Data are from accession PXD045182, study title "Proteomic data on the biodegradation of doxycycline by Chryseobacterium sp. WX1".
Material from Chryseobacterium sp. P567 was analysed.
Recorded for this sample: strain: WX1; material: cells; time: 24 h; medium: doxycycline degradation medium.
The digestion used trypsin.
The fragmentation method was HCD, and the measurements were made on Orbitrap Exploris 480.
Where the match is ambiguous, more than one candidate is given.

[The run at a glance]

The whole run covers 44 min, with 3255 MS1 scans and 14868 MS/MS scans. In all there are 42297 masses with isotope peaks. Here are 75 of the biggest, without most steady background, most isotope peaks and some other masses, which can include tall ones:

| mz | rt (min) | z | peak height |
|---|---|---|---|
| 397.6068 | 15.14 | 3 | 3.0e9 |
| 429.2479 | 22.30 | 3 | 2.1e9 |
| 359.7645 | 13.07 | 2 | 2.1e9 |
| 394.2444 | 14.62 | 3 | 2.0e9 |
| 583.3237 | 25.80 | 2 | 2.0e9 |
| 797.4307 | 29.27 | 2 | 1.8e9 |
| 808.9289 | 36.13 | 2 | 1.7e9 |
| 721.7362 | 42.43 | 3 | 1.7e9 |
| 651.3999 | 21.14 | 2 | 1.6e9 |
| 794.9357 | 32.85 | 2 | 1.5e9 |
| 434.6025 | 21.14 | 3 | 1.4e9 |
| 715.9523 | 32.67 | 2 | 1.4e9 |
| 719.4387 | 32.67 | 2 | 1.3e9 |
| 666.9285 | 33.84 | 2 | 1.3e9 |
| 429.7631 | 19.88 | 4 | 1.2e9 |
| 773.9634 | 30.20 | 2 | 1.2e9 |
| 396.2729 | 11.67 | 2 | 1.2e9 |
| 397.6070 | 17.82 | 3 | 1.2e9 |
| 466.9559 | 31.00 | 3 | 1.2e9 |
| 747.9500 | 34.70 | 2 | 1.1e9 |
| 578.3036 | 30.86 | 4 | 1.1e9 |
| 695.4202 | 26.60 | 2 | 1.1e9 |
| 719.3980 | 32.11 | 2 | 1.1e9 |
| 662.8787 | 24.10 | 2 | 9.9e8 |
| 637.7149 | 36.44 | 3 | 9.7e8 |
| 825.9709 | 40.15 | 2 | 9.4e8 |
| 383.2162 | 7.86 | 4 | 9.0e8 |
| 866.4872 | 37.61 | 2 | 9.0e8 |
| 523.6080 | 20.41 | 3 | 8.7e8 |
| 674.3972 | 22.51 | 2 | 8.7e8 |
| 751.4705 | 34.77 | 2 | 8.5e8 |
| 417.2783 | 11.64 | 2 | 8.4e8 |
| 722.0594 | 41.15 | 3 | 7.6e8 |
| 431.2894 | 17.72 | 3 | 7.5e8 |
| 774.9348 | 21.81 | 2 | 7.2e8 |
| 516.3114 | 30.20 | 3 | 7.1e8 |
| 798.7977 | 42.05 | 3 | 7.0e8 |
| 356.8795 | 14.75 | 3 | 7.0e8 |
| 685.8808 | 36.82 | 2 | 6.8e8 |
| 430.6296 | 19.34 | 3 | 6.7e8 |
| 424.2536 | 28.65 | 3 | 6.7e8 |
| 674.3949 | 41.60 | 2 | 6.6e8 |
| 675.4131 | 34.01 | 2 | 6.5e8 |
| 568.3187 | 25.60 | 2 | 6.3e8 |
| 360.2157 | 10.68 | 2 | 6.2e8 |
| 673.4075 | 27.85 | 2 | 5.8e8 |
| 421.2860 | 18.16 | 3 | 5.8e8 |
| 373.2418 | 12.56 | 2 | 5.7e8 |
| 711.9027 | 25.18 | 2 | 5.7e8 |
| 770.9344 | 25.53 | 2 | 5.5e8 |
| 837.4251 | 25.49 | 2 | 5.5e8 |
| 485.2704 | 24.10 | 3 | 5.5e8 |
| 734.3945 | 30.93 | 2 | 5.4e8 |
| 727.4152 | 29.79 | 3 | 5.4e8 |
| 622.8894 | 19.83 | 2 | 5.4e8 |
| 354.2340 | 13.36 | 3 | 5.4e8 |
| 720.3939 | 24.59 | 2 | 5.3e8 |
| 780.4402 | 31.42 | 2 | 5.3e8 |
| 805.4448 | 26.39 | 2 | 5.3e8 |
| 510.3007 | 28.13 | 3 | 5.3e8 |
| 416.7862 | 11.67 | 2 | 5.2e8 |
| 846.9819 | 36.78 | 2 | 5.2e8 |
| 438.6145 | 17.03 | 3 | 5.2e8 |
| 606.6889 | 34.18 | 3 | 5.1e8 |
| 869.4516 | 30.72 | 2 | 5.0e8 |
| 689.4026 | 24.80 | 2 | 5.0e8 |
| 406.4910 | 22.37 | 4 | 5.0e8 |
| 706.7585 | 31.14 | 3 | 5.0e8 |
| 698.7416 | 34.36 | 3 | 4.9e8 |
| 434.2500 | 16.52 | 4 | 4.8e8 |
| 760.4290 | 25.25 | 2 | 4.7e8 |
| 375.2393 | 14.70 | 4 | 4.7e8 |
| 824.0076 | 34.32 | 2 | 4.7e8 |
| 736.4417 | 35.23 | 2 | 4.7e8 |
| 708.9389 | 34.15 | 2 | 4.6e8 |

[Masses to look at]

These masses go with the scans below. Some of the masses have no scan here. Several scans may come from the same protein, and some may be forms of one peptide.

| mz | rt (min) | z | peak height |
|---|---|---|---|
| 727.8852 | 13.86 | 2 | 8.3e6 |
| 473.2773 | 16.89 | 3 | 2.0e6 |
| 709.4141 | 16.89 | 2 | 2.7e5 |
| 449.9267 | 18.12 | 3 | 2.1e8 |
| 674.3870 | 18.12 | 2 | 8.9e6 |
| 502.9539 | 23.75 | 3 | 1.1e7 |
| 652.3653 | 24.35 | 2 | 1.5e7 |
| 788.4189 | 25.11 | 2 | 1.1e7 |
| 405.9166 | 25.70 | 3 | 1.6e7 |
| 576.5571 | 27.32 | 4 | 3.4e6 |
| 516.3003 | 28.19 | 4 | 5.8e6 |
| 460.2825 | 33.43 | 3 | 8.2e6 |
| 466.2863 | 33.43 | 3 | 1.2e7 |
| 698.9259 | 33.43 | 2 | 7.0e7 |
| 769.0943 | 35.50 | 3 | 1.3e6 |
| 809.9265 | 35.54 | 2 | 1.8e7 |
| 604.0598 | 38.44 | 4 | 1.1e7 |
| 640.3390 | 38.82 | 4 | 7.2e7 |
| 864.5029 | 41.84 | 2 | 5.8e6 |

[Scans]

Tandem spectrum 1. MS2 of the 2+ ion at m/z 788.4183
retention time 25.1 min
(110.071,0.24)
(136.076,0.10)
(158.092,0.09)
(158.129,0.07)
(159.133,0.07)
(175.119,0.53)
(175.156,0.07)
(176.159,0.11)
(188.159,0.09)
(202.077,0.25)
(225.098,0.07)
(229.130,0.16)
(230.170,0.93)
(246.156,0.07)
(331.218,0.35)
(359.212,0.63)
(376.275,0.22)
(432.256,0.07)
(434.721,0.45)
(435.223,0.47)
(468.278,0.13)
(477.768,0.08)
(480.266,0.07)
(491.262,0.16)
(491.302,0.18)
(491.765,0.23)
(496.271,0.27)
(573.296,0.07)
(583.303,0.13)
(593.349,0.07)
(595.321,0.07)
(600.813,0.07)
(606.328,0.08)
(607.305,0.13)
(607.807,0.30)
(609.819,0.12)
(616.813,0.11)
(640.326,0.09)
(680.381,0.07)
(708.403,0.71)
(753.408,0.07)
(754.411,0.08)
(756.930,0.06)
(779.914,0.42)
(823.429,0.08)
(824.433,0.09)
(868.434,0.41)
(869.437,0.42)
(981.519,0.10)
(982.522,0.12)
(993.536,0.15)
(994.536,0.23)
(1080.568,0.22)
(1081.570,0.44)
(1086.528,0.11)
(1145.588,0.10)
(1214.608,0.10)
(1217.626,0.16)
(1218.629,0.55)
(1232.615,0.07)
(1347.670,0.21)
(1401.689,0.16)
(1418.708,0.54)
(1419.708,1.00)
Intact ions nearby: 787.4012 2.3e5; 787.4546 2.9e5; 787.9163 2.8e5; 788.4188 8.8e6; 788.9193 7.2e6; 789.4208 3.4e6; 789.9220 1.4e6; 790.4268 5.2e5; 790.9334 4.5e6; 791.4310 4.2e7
Annotation: 230.170 is whole tag, 708.403 is y(6), 359.212 is b(1), 175.119 is y(1), 435.223 is b(6)++ M+1, 434.721 is b(6)++, 869.437 is b(6) M+1, 868.434 is b(6), 331.218 is a(1), 496.271 is b(2), 110.071 is imm. H, 1080.568 is y(10), 491.262 is b(7)++, 1217.626 is y(11), 229.130 is y(2)-NH3, 993.536 is y(9), 468.278 is a(2), 583.303 is b(3), 607.305 is b(9)-H2O++, 136.076 is imm. Y, 981.519 is b(7), 640.326 is b(4), 158.092 is y(1)-NH3, 823.429 is y(7), 246.156 is y(2), 432.256 is y(4), 753.408 is b(5), 225.098 is int(HS), 595.321 is y(5)
Rank 1: [TMT6plex]-EHSGIDLYSVAR
Certainty: confident
Protein: Peptidoglycan glycosyltransferase (EU348_18195, A0A411DRK9, Chryseobacterium indologenes)

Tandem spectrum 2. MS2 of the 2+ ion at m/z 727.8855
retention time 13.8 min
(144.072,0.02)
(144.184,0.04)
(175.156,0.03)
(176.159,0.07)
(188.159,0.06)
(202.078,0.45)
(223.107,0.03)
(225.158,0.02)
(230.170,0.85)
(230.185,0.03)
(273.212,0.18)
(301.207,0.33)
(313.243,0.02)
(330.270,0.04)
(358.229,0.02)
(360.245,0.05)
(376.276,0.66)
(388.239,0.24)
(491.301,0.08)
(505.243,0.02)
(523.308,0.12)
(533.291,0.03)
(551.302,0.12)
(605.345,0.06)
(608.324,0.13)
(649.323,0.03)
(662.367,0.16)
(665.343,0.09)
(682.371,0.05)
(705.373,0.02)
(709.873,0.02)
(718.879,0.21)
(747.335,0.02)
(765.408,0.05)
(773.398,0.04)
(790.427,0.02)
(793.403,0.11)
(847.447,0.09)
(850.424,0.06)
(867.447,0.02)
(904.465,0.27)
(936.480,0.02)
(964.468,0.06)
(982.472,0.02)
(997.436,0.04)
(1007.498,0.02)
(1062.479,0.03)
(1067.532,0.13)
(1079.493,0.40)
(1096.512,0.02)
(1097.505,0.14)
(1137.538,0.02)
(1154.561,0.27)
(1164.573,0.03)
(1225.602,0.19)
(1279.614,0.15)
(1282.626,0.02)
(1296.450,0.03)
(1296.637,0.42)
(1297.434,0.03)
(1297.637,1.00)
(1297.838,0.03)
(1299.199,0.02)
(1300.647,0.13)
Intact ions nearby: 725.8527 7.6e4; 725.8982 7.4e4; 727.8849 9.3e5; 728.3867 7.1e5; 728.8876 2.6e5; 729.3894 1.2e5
Annotation: 230.170 is whole tag, 376.276 is y(1), 1079.493 is b(9), 301.207 is b(1), 904.465 is y(7), 1154.561 is y(9), 388.239 is b(2), 718.879 is prec-H2O++, 273.212 is a(1), 662.367 is y(4), 1067.532 is y(8), 608.324 is b(4), 523.308 is a(3), 551.302 is b(3), 793.403 is b(6), 847.447 is y(6), 665.343 is b(5), 491.301 is y(2), 605.345 is y(3), 964.468 is b(8), 850.424 is b(7), 765.408 is a(6), 360.245 is a(2), 773.398 is y(5)-NH3, 533.291 is b(3)-H2O, 790.427 is y(5), 1137.538 is y(9)-NH3
Rank 1: [TMT6plex]-ASYGGQGNDK[TMT6plex]
Certainty: confident
Protein: TonB-dependent receptor (EU348_17185, A0A411DR24, Chryseobacterium indologenes)

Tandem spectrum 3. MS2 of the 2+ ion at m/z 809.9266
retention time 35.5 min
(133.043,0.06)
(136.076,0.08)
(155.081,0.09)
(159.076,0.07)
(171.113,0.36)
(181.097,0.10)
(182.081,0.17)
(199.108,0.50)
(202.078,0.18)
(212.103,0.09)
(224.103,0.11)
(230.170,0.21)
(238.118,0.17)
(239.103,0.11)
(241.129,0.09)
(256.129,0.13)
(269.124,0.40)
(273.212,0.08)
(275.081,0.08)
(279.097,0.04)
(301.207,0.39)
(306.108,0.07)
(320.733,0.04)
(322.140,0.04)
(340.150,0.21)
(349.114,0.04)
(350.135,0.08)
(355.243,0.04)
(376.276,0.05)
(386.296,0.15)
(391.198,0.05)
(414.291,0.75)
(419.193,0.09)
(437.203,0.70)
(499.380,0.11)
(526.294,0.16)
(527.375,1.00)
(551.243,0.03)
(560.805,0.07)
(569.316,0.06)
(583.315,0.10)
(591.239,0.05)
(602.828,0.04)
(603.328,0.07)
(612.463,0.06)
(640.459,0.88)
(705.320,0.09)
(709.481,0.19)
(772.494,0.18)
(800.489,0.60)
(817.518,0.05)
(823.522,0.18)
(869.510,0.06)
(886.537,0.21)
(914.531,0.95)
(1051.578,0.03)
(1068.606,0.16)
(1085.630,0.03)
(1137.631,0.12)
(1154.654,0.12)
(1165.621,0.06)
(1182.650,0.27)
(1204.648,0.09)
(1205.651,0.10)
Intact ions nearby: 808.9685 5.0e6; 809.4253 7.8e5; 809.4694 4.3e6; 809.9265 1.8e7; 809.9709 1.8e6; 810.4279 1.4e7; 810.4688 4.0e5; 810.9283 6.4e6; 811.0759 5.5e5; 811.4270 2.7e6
Annotation: 527.375 is b(3), 914.531 is b(6), 640.459 is b(4), 414.291 is b(2), 437.203 is y(4), 800.489 is b(5), 199.108 is int(PT), 269.124 is int(NPG), 301.207 is b(1), 171.113 is int(PT-CO), 1182.650 is b(9), 230.170 is whole tag, 886.537 is a(6), 340.150 is y(3), 772.494 is a(5), 238.118 is int(PTG-H2O), 182.081 is y(1), 1068.606 is b(8), 386.296 is a(2), 256.129 is int(PTG), 1154.654 is a(9), 239.103 is y(2), 499.380 is a(3), 181.097 is int(PT-H2O), 705.320 is y(7), 212.103 is int(NP), 419.193 is y(4)-H2O, 155.081 is int(PG), 136.076 is imm. Y, 275.081 is int(C[Carbamidomethyl]N), 273.212 is a(1), 159.076 is int(TG), 133.043 is imm. C(cam), 612.463 is a(4), 1165.621 is b(9)-NH3, 591.239 is y(6)-NH3, 322.140 is y(3)-H2O, 1051.578 is b(8)-NH3, 551.243 is y(5)
Rank 1: [TMT6plex]-AIIIC[Carbamidomethyl]NPGNPTGY
Certainty: confident
Protein: Pyridoxal phosphate-dependent aminotransferase (EG352_11195, A0AAD0YW12, Chryseobacterium indologenes)

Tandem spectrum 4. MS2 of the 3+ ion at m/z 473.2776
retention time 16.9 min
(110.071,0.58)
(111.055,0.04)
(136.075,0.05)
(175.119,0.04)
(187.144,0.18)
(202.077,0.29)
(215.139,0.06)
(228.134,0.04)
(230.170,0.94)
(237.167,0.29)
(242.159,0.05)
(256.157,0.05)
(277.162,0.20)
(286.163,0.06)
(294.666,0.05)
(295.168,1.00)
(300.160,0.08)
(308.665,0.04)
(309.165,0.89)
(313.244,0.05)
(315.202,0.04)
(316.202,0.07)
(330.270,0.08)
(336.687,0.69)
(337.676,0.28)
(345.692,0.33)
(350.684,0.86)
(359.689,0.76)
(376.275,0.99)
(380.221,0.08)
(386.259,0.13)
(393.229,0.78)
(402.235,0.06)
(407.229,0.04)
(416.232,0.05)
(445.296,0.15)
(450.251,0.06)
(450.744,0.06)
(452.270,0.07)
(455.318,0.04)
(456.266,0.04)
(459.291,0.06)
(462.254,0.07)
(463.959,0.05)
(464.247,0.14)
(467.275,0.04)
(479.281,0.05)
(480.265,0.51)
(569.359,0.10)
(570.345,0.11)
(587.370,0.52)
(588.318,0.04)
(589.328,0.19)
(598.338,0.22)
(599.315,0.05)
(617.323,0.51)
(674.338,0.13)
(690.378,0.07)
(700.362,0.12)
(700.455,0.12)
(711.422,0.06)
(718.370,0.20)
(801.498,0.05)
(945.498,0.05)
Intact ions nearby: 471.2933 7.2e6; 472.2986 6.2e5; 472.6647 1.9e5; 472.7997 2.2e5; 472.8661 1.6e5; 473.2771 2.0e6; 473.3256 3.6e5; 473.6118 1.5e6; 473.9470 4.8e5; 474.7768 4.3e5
Annotation: 376.275 is y(1), 230.170 is whole tag, 309.165 is b(3)++, 350.684 is b(4)-H2O++, 393.229 is b(1), 359.689 is b(4)++, 110.071 is imm. H, 587.370 is y(3), 480.265 is b(2), 617.323 is b(3), 237.167 is y(2)++, 718.370 is b(4), 589.328 is a(3), 187.144 is int(TI-CO), 464.247 is b(6)-H2O++, 700.362 is b(4)-H2O, 700.455 is y(4), 570.345 is y(3)-NH3, 569.359 is y(3)-H2O, 300.160 is b(3)-H2O++, 690.378 is a(4), 452.270 is a(2), 462.254 is b(2)-H2O, 215.139 is int(TI), 945.498 is b(6), 416.232 is b(5)++, 599.315 is b(3)-H2O, 136.075 is imm. Y, 801.498 is y(5), 467.275 is prec-H2O+++, 455.318 is y(2)-H2O, 228.134 is int(IN), 407.229 is b(5)-H2O++
Rank 1: [TMT6plex]-YSHTINPK[TMT6plex]
Certainty: confident
Protein: FAD:protein FMN transferase (EG352_07675, A0AAD0YSX1, Chryseobacterium indologenes)

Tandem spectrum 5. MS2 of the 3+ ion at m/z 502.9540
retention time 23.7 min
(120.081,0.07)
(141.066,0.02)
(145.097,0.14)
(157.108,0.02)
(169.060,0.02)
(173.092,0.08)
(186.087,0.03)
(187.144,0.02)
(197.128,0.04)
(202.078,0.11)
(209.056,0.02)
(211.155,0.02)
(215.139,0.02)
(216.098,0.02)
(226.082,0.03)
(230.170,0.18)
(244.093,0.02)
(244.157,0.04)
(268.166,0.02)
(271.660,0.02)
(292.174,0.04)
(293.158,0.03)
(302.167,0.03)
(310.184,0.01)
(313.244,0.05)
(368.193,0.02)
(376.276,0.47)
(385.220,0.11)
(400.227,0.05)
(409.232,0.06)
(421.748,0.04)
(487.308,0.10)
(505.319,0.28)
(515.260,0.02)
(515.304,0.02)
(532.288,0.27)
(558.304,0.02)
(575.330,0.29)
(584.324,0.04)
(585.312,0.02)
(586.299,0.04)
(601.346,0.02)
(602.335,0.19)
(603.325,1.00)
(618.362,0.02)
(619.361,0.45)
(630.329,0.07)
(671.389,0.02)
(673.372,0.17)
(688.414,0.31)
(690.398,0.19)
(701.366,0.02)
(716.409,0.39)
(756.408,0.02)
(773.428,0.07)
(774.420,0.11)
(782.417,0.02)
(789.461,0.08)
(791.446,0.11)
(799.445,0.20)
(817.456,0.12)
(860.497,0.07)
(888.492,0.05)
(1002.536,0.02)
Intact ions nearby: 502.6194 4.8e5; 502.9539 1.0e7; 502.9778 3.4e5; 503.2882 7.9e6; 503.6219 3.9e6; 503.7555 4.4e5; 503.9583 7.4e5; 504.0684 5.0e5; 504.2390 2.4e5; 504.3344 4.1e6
Annotation: 603.325 is b(5), 376.276 is y(1), 619.361 is y(3), 716.409 is b(6), 688.414 is a(6), 575.330 is a(5), 505.319 is y(2), 532.288 is b(4), 799.445 is b(7)-H2O, 690.398 is y(4), 602.335 is y(3)-NH3, 230.170 is whole tag, 673.372 is y(4)-NH3, 145.097 is int(TA-CO), 817.456 is b(7), 774.420 is y(5)-NH3, 385.220 is b(3), 791.446 is y(5), 487.308 is y(2)-H2O, 789.461 is a(7), 173.092 is int(TA), 860.497 is a(8), 120.081 is b(2)-NH3++, 409.232 is b(7)++, 400.227 is b(7)-H2O++, 888.492 is b(8), 197.128 is int(IT-H2O), 586.299 is b(5)-NH3, 244.157 is y(2)-H2O++, 186.087 is int(AN), 302.167 is b(5)++, 226.082 is int(NE-H2O), 293.158 is b(5)-H2O++, 368.193 is b(3)-NH3, 244.093 is int(NE), 585.312 is b(5)-H2O, 215.139 is int(IT), 216.098 is int(NE-CO), 1002.536 is b(9), 515.260 is b(4)-NH3, 187.144 is int(IT-CO), 601.346 is y(3)-H2O, 310.184 is y(3)++
Rank 1: RVEFAITANEK[TMT6plex]
Certainty: confident
Protein: OmpA family protein (EU348_16820, A0A411DQU0, Chryseobacterium indologenes)

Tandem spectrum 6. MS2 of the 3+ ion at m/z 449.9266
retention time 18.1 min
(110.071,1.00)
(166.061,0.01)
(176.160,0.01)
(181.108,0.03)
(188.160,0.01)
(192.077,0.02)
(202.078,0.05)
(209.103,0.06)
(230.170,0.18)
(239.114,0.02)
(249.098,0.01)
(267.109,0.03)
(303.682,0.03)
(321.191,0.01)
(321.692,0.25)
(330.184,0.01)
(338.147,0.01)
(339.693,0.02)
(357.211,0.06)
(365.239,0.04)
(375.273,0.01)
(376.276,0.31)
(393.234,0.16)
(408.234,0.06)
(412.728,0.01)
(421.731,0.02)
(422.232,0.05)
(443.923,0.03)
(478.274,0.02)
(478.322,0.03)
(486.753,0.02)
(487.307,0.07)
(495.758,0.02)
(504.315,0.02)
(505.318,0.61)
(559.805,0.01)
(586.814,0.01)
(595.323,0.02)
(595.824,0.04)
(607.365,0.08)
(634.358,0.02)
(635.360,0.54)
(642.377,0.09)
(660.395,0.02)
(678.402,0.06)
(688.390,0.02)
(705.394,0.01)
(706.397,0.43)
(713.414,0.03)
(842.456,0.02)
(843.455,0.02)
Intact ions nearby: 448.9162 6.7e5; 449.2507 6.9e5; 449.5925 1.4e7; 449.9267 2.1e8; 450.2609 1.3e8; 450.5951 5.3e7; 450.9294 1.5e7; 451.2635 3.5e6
Annotation: 110.071 is imm. H, 505.318 is y(2), 635.360 is b(3), 706.397 is b(4), 376.276 is y(1), 321.692 is y(3)++, 230.170 is whole tag, 393.234 is b(1), 642.377 is y(3), 607.365 is a(3), 487.307 is y(2)-H2O, 678.402 is a(4), 357.211 is y(4)++, 209.103 is int(AH), 422.232 is b(5)++, 365.239 is a(1), 713.414 is y(4), 181.108 is int(AH-CO), 478.322 is a(2), 267.109 is int(HE), 443.923 is prec-H2O+++, 239.114 is int(HE-CO), 843.455 is b(5), 486.753 is b(6)++, 688.390 is b(4)-H2O, 478.274 is y(6)++, 842.456 is y(5), 421.731 is y(5)++, 249.098 is int(HE-H2O), 412.728 is y(5)-H2O++, 338.147 is int(EAH)
Rank 1: [TMT6plex]-YLEAHEK[TMT6plex]
Certainty: confident
Protein: Peptidoglycan glycosyltransferase (EU348_18195, A0A411DRK9, Chryseobacterium indologenes)

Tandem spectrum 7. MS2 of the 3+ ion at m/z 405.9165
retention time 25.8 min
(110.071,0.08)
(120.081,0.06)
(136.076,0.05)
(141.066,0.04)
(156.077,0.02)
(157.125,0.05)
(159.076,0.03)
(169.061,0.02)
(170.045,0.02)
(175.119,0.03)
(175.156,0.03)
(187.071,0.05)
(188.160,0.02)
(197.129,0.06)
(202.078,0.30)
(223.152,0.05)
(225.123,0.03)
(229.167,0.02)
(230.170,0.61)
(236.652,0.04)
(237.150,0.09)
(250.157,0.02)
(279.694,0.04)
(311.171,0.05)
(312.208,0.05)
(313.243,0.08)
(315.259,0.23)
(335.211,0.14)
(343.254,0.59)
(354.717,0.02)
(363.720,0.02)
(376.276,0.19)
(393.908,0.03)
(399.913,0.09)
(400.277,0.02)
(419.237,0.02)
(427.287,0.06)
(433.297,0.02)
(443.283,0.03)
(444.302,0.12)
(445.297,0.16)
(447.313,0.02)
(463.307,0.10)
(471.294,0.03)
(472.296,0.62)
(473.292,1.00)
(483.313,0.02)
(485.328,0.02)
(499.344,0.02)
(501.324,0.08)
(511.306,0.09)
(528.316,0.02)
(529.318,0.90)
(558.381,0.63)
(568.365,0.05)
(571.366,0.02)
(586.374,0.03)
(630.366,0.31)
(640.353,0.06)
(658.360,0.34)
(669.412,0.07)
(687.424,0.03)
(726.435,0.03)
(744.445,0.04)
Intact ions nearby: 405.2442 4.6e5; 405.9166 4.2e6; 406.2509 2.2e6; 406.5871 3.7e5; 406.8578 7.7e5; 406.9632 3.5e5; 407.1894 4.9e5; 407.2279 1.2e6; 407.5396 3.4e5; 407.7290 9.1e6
Annotation: 529.318 is b(3), 558.381 is y(3), 472.296 is b(2), 230.170 is whole tag, 343.254 is b(1), 658.360 is b(4), 630.366 is a(4), 315.259 is a(1), 376.276 is y(1), 445.297 is y(2), 335.211 is y(4)-H2O++, 444.302 is a(2), 511.306 is b(3)-H2O, 399.913 is prec-H2O+++, 501.324 is a(3), 669.412 is y(4)-H2O, 427.287 is y(2)-H2O, 640.353 is b(4)-H2O, 187.071 is int(EG), 223.152 is y(2)++, 744.445 is y(5), 279.694 is y(3)++, 159.076 is int(EG-CO), 687.424 is y(4), 726.435 is y(5)-H2O, 363.720 is y(5)-H2O++, 169.061 is int(EG-H2O)
Rank 1: [TMT6plex]-IEGELS[Dehydrated]K[TMT6plex]
Certainty: fairly confident
Protein: Ribosome maturation factor RimP (rimP, A0A411DR22, Chryseobacterium indologenes)

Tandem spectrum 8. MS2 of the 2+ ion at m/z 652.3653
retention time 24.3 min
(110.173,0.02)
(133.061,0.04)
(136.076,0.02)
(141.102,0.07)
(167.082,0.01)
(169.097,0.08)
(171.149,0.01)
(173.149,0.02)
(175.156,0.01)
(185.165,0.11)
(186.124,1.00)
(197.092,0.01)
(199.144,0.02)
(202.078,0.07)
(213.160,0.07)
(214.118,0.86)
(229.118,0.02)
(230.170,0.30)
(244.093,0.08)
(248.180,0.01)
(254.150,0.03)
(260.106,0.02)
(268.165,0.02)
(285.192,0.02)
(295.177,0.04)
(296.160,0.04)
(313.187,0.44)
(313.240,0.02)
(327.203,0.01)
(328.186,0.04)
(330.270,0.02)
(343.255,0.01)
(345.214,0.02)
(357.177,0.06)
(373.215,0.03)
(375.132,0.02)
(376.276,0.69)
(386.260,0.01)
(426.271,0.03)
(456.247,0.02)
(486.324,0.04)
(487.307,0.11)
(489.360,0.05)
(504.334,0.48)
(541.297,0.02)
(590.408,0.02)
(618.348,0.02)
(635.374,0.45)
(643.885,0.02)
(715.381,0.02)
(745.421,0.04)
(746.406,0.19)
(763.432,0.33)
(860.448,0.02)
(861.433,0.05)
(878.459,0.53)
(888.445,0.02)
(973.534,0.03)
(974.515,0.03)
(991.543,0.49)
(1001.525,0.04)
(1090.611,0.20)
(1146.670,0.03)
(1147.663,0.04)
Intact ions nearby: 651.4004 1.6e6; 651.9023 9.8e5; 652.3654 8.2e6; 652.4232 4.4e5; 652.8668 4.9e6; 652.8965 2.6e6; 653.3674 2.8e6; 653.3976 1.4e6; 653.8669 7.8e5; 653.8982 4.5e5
Annotation: 186.124 is a(2), 214.118 is b(2), 376.276 is y(1), 878.459 is y(5), 991.543 is y(6), 504.334 is y(2), 635.374 is y(3), 313.187 is b(3), 763.432 is y(4), 230.170 is whole tag, 1090.611 is y(7), 746.406 is y(4)-NH3, 487.307 is y(2)-NH3, 185.165 is int(VL-CO), 244.093 is int(DQ), 213.160 is int(VL), 357.177 is int(LDQ), 861.433 is y(5)-NH3, 486.324 is y(2)-H2O, 328.186 is int(VLD), 296.160 is b(3)-NH3, 295.177 is b(3)-H2O, 745.421 is y(4)-H2O, 974.515 is y(6)-NH3, 426.271 is b(4), 973.534 is y(6)-H2O, 285.192 is a(3), 860.448 is y(5)-H2O, 541.297 is b(5), 456.247 is int(VLDQ), 229.118 is int(LD), 199.144 is int(VV), 260.106 is int(QM), 618.348 is y(3)-NH3, 375.132 is int(DQM), 171.149 is int(VV-CO), 197.092 is b(2)-NH3
Rank 1: NVVLDQMQK[TMT6plex]
Certainty: confident
Protein: Peptidoglycan glycosyltransferase (EU348_18195, A0A411DRK9, Chryseobacterium indologenes)

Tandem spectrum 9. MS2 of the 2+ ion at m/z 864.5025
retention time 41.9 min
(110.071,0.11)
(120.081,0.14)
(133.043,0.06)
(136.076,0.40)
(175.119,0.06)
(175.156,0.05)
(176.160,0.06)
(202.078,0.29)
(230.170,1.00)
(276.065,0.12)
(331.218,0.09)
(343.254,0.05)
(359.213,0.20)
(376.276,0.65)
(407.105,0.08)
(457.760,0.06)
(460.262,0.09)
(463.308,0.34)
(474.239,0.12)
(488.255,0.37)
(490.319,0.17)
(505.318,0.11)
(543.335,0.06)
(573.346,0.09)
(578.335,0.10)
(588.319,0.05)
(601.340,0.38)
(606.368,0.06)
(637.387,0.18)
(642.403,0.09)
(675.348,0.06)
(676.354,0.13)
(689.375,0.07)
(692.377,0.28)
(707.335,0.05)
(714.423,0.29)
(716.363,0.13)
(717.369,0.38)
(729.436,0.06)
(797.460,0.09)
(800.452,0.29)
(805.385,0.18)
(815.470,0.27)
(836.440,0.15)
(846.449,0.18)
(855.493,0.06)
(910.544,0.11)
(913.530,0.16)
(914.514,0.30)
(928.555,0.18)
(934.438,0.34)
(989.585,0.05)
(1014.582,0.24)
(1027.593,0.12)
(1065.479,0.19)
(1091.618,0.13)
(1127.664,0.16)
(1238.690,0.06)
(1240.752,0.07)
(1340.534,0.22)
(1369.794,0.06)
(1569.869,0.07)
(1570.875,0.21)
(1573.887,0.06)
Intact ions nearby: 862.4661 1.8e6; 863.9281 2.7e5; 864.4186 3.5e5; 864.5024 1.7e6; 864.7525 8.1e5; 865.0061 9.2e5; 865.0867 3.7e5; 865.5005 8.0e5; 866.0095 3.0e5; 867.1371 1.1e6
Annotation: 230.170 is whole tag, 376.276 is y(1), 136.076 is imm. Y, 601.340 is b(3), 488.255 is b(2), 714.423 is b(4), 800.452 is y(4), 815.470 is b(5), 1014.582 is y(6), 359.213 is b(1), 637.387 is y(3), 928.555 is b(6), 490.319 is y(2), 913.530 is y(5), 1127.664 is y(7), 120.081 is imm. F, 1091.618 is b(7), 910.544 is b(6)-H2O, 573.346 is a(3), 797.460 is b(5)-H2O, 331.218 is a(1), 460.262 is a(2), 1240.752 is y(8), 1369.794 is y(9), 855.493 is prec-H2O++, 1238.690 is b(8)
Rank 1: [TMT6plex]-EEIITLYFNK[TMT6plex]
Certainty: confident
Protein: Peptidoglycan glycosyltransferase (EU348_18195, A0A411DRK9, Chryseobacterium indologenes)

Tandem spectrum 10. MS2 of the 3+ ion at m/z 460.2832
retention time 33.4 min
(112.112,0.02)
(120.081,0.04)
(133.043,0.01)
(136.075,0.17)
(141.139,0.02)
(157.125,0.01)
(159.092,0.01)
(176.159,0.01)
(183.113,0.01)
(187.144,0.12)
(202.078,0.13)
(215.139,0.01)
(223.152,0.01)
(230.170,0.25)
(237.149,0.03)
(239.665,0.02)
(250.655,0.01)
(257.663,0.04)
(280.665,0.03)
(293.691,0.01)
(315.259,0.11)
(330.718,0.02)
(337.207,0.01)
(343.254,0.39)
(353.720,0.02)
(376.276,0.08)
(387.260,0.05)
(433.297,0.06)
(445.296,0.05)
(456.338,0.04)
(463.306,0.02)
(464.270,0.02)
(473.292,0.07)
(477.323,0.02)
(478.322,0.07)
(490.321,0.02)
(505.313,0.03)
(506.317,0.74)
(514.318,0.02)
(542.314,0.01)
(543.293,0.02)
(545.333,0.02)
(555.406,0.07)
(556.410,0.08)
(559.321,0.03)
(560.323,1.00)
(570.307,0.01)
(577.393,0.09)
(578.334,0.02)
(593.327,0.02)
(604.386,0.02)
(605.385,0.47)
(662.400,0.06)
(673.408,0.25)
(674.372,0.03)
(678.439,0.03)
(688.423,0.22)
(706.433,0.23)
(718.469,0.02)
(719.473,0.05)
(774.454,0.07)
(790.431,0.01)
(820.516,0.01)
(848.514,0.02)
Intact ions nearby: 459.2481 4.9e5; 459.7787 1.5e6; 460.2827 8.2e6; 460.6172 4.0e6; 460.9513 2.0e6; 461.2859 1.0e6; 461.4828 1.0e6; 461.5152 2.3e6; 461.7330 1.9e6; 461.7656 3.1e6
Annotation: -
Rank 1: unassigned

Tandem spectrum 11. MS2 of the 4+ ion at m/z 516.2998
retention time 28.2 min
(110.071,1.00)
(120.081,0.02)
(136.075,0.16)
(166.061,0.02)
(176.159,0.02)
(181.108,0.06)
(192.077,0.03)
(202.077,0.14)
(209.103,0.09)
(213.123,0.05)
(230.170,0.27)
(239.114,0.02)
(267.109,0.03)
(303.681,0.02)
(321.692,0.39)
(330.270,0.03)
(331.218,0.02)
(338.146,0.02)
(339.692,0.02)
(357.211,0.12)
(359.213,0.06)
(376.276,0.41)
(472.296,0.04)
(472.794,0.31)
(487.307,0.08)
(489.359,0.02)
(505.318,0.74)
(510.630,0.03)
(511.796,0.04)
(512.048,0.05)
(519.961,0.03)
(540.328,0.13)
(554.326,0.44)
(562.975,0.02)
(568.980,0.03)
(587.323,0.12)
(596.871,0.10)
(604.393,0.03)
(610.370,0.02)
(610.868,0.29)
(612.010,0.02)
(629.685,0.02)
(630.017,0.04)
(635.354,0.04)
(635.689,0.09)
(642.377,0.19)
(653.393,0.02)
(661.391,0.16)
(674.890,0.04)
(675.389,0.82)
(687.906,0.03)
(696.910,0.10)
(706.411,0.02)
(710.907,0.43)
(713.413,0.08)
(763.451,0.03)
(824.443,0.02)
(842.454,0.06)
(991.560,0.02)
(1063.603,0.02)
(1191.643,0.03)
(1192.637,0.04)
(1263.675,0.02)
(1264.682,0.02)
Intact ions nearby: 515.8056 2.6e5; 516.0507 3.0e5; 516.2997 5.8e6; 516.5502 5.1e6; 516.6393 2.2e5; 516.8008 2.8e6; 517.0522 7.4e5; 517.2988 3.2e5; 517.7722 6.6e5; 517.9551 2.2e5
Against scan 6, this peptide measures about 714.41 Da heavier. Shared peaks include that scan's y(1), y(2), y(3), y(3)++, y(4), y(4)++ and y(5).
Annotation: 110.071 is imm. H, 675.389 is b(7)++, 505.318 is y(2), 554.326 is b(5)++, 710.907 is b(8)++, 376.276 is y(1), 321.692 is y(3)++, 472.794 is b(4)++, 610.868 is b(6)++, 230.170 is whole tag, 642.377 is y(3), 136.075 is imm. Y, 357.211 is y(4)++, 587.323 is b(3), 209.103 is int(AH), 713.413 is y(4), 487.307 is y(2)-H2O, 359.213 is b(1), 181.108 is int(AH-CO), 842.454 is y(5), 512.048 is prec-NH3++++, 472.296 is b(2), 511.796 is prec-H2O++++, 519.961 is b(9)+++, 267.109 is int(HE), 763.451 is int(K[TMT6plex]YLE), 239.114 is int(HE-CO), 562.975 is b(10)+++, 331.218 is a(1), 338.146 is int(EAH), 824.443 is y(5)-H2O
Rank 1: [TMT6plex]-EIDK[TMT6plex]YLEAHEK[TMT6plex]
Certainty: confident
Protein: Peptidoglycan glycosyltransferase (EU348_18195, A0A411DRK9, Chryseobacterium indologenes)

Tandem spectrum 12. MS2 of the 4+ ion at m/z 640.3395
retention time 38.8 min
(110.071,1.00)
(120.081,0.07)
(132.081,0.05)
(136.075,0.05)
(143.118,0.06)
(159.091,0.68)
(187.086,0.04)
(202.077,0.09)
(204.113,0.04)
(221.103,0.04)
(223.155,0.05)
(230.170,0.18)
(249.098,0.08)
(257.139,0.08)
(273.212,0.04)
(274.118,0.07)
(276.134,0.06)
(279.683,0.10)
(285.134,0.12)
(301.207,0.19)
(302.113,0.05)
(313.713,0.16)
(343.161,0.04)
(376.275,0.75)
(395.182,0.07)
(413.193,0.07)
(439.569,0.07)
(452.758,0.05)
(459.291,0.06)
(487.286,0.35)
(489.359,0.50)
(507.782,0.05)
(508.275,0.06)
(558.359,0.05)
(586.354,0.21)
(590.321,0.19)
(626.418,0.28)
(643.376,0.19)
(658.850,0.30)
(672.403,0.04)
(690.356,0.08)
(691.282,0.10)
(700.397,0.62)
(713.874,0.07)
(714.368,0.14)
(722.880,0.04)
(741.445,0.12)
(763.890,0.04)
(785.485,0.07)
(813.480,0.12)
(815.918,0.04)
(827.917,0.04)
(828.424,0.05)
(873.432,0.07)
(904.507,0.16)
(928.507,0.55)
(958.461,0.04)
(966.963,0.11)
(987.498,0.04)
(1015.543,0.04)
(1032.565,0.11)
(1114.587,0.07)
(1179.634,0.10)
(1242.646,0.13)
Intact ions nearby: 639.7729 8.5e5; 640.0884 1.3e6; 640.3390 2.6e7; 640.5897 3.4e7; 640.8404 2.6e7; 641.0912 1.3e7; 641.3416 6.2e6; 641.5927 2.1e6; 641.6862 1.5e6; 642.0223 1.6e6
Annotation: 110.071 is imm. H, 376.275 is y(1), 159.091 is imm. W, 700.397 is b(5), 928.507 is b(7), 489.359 is y(2), 487.286 is b(2), 658.850 is y(8)++, 626.418 is y(3), 586.354 is b(3), 590.321 is y(7)++, 643.376 is b(4), 301.207 is b(1), 230.170 is whole tag, 313.713 is y(3)++, 904.507 is y(5), 714.368 is y(9)-NH3++, 1242.646 is b(9), 741.445 is y(4), 285.134 is int(HF), 813.480 is b(6), 966.963 is b(14)++, 1032.565 is y(6), 1179.634 is y(7), 257.139 is int(HF-CO), 690.356 is b(10)++, 1114.587 is b(8), 274.118 is int(DW-CO), 413.193 is int(QHF), 785.485 is a(6), 439.569 is y(8)+++, 873.432 is y(11)++, 713.874 is y(9)-H2O++, 120.081 is imm. F, 508.275 is y(6)-NH3++, 276.134 is int(FQ), 459.291 is a(2), 136.075 is imm. Y, 507.782 is y(6)-H2O++, 828.424 is b(12)++ M+1, 558.359 is a(3), 302.113 is int(DW), 452.758 is y(5)++, 1015.543 is y(6)-NH3, 815.918 is y(10)++, 273.212 is a(1), 343.161 is int(GGID), 827.917 is b(12)++, 672.403 is a(5), 722.880 is y(9)++, 763.890 is b(11)++
Rank 1: [TMT6plex]-AWVGGIDWQHFQYDHIK[TMT6plex]
Certainty: confident
Protein: Peptidoglycan glycosyltransferase (EU348_18195, A0A411DRK9, Chryseobacterium indologenes)

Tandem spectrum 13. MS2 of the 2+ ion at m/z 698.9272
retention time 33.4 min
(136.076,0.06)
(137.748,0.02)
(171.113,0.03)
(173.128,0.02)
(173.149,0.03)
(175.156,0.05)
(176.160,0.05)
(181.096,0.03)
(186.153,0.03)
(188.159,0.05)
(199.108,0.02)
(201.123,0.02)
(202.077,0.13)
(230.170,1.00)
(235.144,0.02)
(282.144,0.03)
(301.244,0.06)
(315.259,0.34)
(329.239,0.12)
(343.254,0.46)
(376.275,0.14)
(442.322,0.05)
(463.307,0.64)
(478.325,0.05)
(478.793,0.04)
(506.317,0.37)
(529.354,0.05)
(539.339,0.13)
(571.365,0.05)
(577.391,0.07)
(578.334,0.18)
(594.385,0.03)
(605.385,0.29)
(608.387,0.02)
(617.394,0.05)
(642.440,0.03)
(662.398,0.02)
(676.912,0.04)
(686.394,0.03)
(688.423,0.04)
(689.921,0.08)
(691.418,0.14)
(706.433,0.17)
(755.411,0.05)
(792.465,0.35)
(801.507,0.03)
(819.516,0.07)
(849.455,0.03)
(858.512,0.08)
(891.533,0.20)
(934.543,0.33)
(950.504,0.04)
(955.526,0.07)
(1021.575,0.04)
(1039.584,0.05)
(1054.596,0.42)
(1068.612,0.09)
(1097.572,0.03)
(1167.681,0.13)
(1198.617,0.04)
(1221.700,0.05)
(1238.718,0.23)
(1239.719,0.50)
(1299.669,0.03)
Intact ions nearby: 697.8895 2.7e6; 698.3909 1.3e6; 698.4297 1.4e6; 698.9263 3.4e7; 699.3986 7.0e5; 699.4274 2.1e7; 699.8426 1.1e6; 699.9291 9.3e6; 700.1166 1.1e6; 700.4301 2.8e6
Annotation: 230.170 is whole tag, 463.307 is y(2), 343.254 is b(1), 1054.596 is y(7), 506.317 is b(2), 792.465 is y(5), 315.259 is a(1), 934.543 is b(6), 605.385 is b(3), 891.533 is y(6), 578.334 is y(3), 706.433 is b(4), 376.275 is y(1), 691.418 is y(4), 689.921 is prec-H2O++, 819.516 is b(5), 577.391 is a(3), 136.076 is imm. Y, 478.325 is a(2), 688.423 is b(4)-H2O, 1021.575 is b(7), 801.507 is b(5)-H2O, 173.128 is int(VT-CO), 201.123 is int(VT)
Rank 1: [TMT6plex]-IYVTLDSK[TMT6plex]
Certainty: confident
Protein: Peptidoglycan glycosyltransferase (EU348_18195, A0A411DRK9, Chryseobacterium indologenes)

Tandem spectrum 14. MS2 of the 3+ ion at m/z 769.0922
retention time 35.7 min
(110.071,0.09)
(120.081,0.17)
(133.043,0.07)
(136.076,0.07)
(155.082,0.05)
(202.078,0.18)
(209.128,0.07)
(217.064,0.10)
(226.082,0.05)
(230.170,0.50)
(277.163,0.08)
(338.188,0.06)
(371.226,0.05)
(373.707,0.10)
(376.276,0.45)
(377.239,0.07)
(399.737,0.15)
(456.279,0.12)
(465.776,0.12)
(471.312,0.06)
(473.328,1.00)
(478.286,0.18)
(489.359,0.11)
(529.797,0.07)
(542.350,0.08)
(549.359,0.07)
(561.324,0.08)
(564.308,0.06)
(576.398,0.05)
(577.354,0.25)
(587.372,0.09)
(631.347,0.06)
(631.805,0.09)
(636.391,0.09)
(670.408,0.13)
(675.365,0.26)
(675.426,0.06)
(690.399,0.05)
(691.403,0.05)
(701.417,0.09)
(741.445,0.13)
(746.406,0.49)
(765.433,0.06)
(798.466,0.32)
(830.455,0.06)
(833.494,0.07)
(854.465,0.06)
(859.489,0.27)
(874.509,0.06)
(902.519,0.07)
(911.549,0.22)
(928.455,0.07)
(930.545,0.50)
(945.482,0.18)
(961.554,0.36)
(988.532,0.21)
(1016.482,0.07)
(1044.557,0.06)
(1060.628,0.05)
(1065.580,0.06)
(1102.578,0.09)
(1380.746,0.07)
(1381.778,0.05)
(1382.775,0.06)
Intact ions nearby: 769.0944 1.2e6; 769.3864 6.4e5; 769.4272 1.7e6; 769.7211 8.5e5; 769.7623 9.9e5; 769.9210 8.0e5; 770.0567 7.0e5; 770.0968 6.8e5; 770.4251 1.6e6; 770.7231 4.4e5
Annotation: 930.545 is y(7), 230.170 is whole tag, 376.276 is y(1), 798.466 is b(6), 911.549 is b(7), 741.445 is b(5), 670.408 is b(4), 465.776 is y(7)++, 489.359 is y(2), 542.350 is b(3), 833.494 is y(6), 675.426 is y(4), 471.312 is b(2)
Rank 1: [TMT6plex]-QIAQAGLM[Oxidation]SMVPGTGEIK[TMT6plex]
Certainty: fairly confident
Could also be: [TMT6plex]-QIAQAGLMSM[Oxidation]VPGTGEIK[TMT6plex], doubtful
Protein: Peptidoglycan glycosyltransferase (EU348_18195, A0A411DRK9, Chryseobacterium indologenes)

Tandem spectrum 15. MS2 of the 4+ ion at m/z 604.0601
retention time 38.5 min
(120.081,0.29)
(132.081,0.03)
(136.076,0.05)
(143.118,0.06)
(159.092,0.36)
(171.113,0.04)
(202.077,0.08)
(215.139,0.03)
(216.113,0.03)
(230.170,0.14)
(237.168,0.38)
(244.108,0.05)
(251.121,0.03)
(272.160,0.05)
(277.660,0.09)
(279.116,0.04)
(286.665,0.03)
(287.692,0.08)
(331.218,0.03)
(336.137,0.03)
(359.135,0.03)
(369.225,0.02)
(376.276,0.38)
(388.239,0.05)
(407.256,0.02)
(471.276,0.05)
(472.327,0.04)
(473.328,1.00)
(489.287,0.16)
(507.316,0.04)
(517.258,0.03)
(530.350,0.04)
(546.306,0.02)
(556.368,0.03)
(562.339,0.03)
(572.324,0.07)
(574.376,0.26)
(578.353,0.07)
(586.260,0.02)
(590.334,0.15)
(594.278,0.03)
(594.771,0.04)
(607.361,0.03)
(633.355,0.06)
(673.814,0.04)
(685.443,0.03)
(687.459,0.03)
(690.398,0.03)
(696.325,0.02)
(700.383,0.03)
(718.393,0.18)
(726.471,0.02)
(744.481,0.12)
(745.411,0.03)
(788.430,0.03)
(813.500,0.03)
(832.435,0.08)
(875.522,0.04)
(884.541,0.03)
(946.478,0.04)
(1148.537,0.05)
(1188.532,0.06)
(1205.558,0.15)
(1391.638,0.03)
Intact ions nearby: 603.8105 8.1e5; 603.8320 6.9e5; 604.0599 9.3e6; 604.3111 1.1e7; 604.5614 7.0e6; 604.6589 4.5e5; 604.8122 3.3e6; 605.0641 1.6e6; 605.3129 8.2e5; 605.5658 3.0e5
Annotation: 473.328 is y(2), 376.276 is y(1), 237.168 is y(2)++, 159.092 is imm. W, 120.081 is imm. F, 574.376 is y(3), 718.393 is b(5), 489.287 is b(3), 590.334 is b(4), 1205.558 is b(10), 230.170 is whole tag, 744.481 is y(5), 832.435 is b(6), 287.692 is y(3)++, 572.324 is b(4)-H2O, 1188.532 is b(10)-NH3, 143.118 is int(GI-CO), 633.355 is y(9)++, 471.276 is b(3)-H2O, 272.160 is int(GIT), 244.108 is int(GW), 1148.537 is b(9), 388.239 is b(2), 875.522 is y(6), 946.478 is b(7), 171.113 is int(GI), 279.116 is int(FM), 359.135 is int(DGW), 251.121 is int(FM-CO), 336.137 is int(FMG), 690.398 is a(5), 562.339 is a(4), 215.139 is int(IT), 1391.638 is b(11), 556.368 is y(3)-H2O, 216.113 is int(GW-CO), 700.383 is b(5)-H2O, 687.459 is y(4), 331.218 is b(1), 726.471 is y(5)-H2O
Rank 1: [TMT6plex]-TGTTQNNSDGWFMGITPK[TMT6plex]
Certainty: confident
Protein: Peptidoglycan glycosyltransferase (EU348_18195, A0A411DRK9, Chryseobacterium indologenes)

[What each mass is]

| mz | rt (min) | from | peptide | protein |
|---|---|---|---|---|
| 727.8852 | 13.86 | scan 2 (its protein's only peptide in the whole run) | [TMT6plex]-ASYGGQGNDK[TMT6plex] | TonB-dependent receptor (A0A411DR24) (rests on one peptide) |
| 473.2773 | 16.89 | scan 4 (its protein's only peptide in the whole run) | [TMT6plex]-YSHTINPK[TMT6plex] | FAD:protein FMN transferase (A0AAD0YSX1) (rests on one peptide) |
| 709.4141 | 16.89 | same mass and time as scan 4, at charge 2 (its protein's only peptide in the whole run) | [TMT6plex]-YSHTINPK[TMT6plex] | FAD:protein FMN transferase (A0AAD0YSX1) (rests on one peptide) |
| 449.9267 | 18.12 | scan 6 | [TMT6plex]-YLEAHEK[TMT6plex] | Peptidoglycan glycosyltransferase (A0A411DRK9) |
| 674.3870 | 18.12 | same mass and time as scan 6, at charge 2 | [TMT6plex]-YLEAHEK[TMT6plex] | Peptidoglycan glycosyltransferase (A0A411DRK9) |
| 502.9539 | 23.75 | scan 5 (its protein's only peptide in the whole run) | RVEFAITANEK[TMT6plex] | OmpA family protein (A0A411DQU0) (rests on one peptide) |
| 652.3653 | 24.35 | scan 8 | NVVLDQMQK[TMT6plex] | Peptidoglycan glycosyltransferase (A0A411DRK9) |
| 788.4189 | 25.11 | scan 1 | [TMT6plex]-EHSGIDLYSVAR | Peptidoglycan glycosyltransferase (A0A411DRK9) |
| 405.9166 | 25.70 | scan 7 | [TMT6plex]-IEGELS[Dehydrated]K[TMT6plex] | rimP |
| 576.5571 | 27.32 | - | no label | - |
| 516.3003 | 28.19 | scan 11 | [TMT6plex]-EIDK[TMT6plex]YLEAHEK[TMT6plex] | Peptidoglycan glycosyltransferase (A0A411DRK9) |
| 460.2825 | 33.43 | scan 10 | no label | - |
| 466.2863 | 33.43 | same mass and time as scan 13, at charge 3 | [TMT6plex]-IYVTLDSK[TMT6plex] | Peptidoglycan glycosyltransferase (A0A411DRK9) |
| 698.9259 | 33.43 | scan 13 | [TMT6plex]-IYVTLDSK[TMT6plex] | Peptidoglycan glycosyltransferase (A0A411DRK9) |
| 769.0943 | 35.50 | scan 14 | [TMT6plex]-QIAQAGLM[Oxidation]SMVPGTGEIK[TMT6plex] (site uncertain) | Peptidoglycan glycosyltransferase (A0A411DRK9) |
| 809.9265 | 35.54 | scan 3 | [TMT6plex]-AIIIC[Carbamidomethyl]NPGNPTGY | Pyridoxal phosphate-dependent aminotransferase (A0AAD0YW12) |
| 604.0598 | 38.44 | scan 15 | [TMT6plex]-TGTTQNNSDGWFMGITPK[TMT6plex] | Peptidoglycan glycosyltransferase (A0A411DRK9) |
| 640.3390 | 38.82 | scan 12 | [TMT6plex]-AWVGGIDWQHFQYDHIK[TMT6plex] | Peptidoglycan glycosyltransferase (A0A411DRK9) |
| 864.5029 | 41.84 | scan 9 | [TMT6plex]-EEIITLYFNK[TMT6plex] | Peptidoglycan glycosyltransferase (A0A411DRK9) |

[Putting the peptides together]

- Scans 1, 6, 8, 9, 11, 12, 13, 14 and 15: 9 peptides of Peptidoglycan glycosyltransferase (EU348_18195, A0A411DRK9, Chryseobacterium indologenes). These scans cover residues 119-130, 185-194, 251-259, 301-311, 326-333, 434-468 and 655-672 of its 792 residues.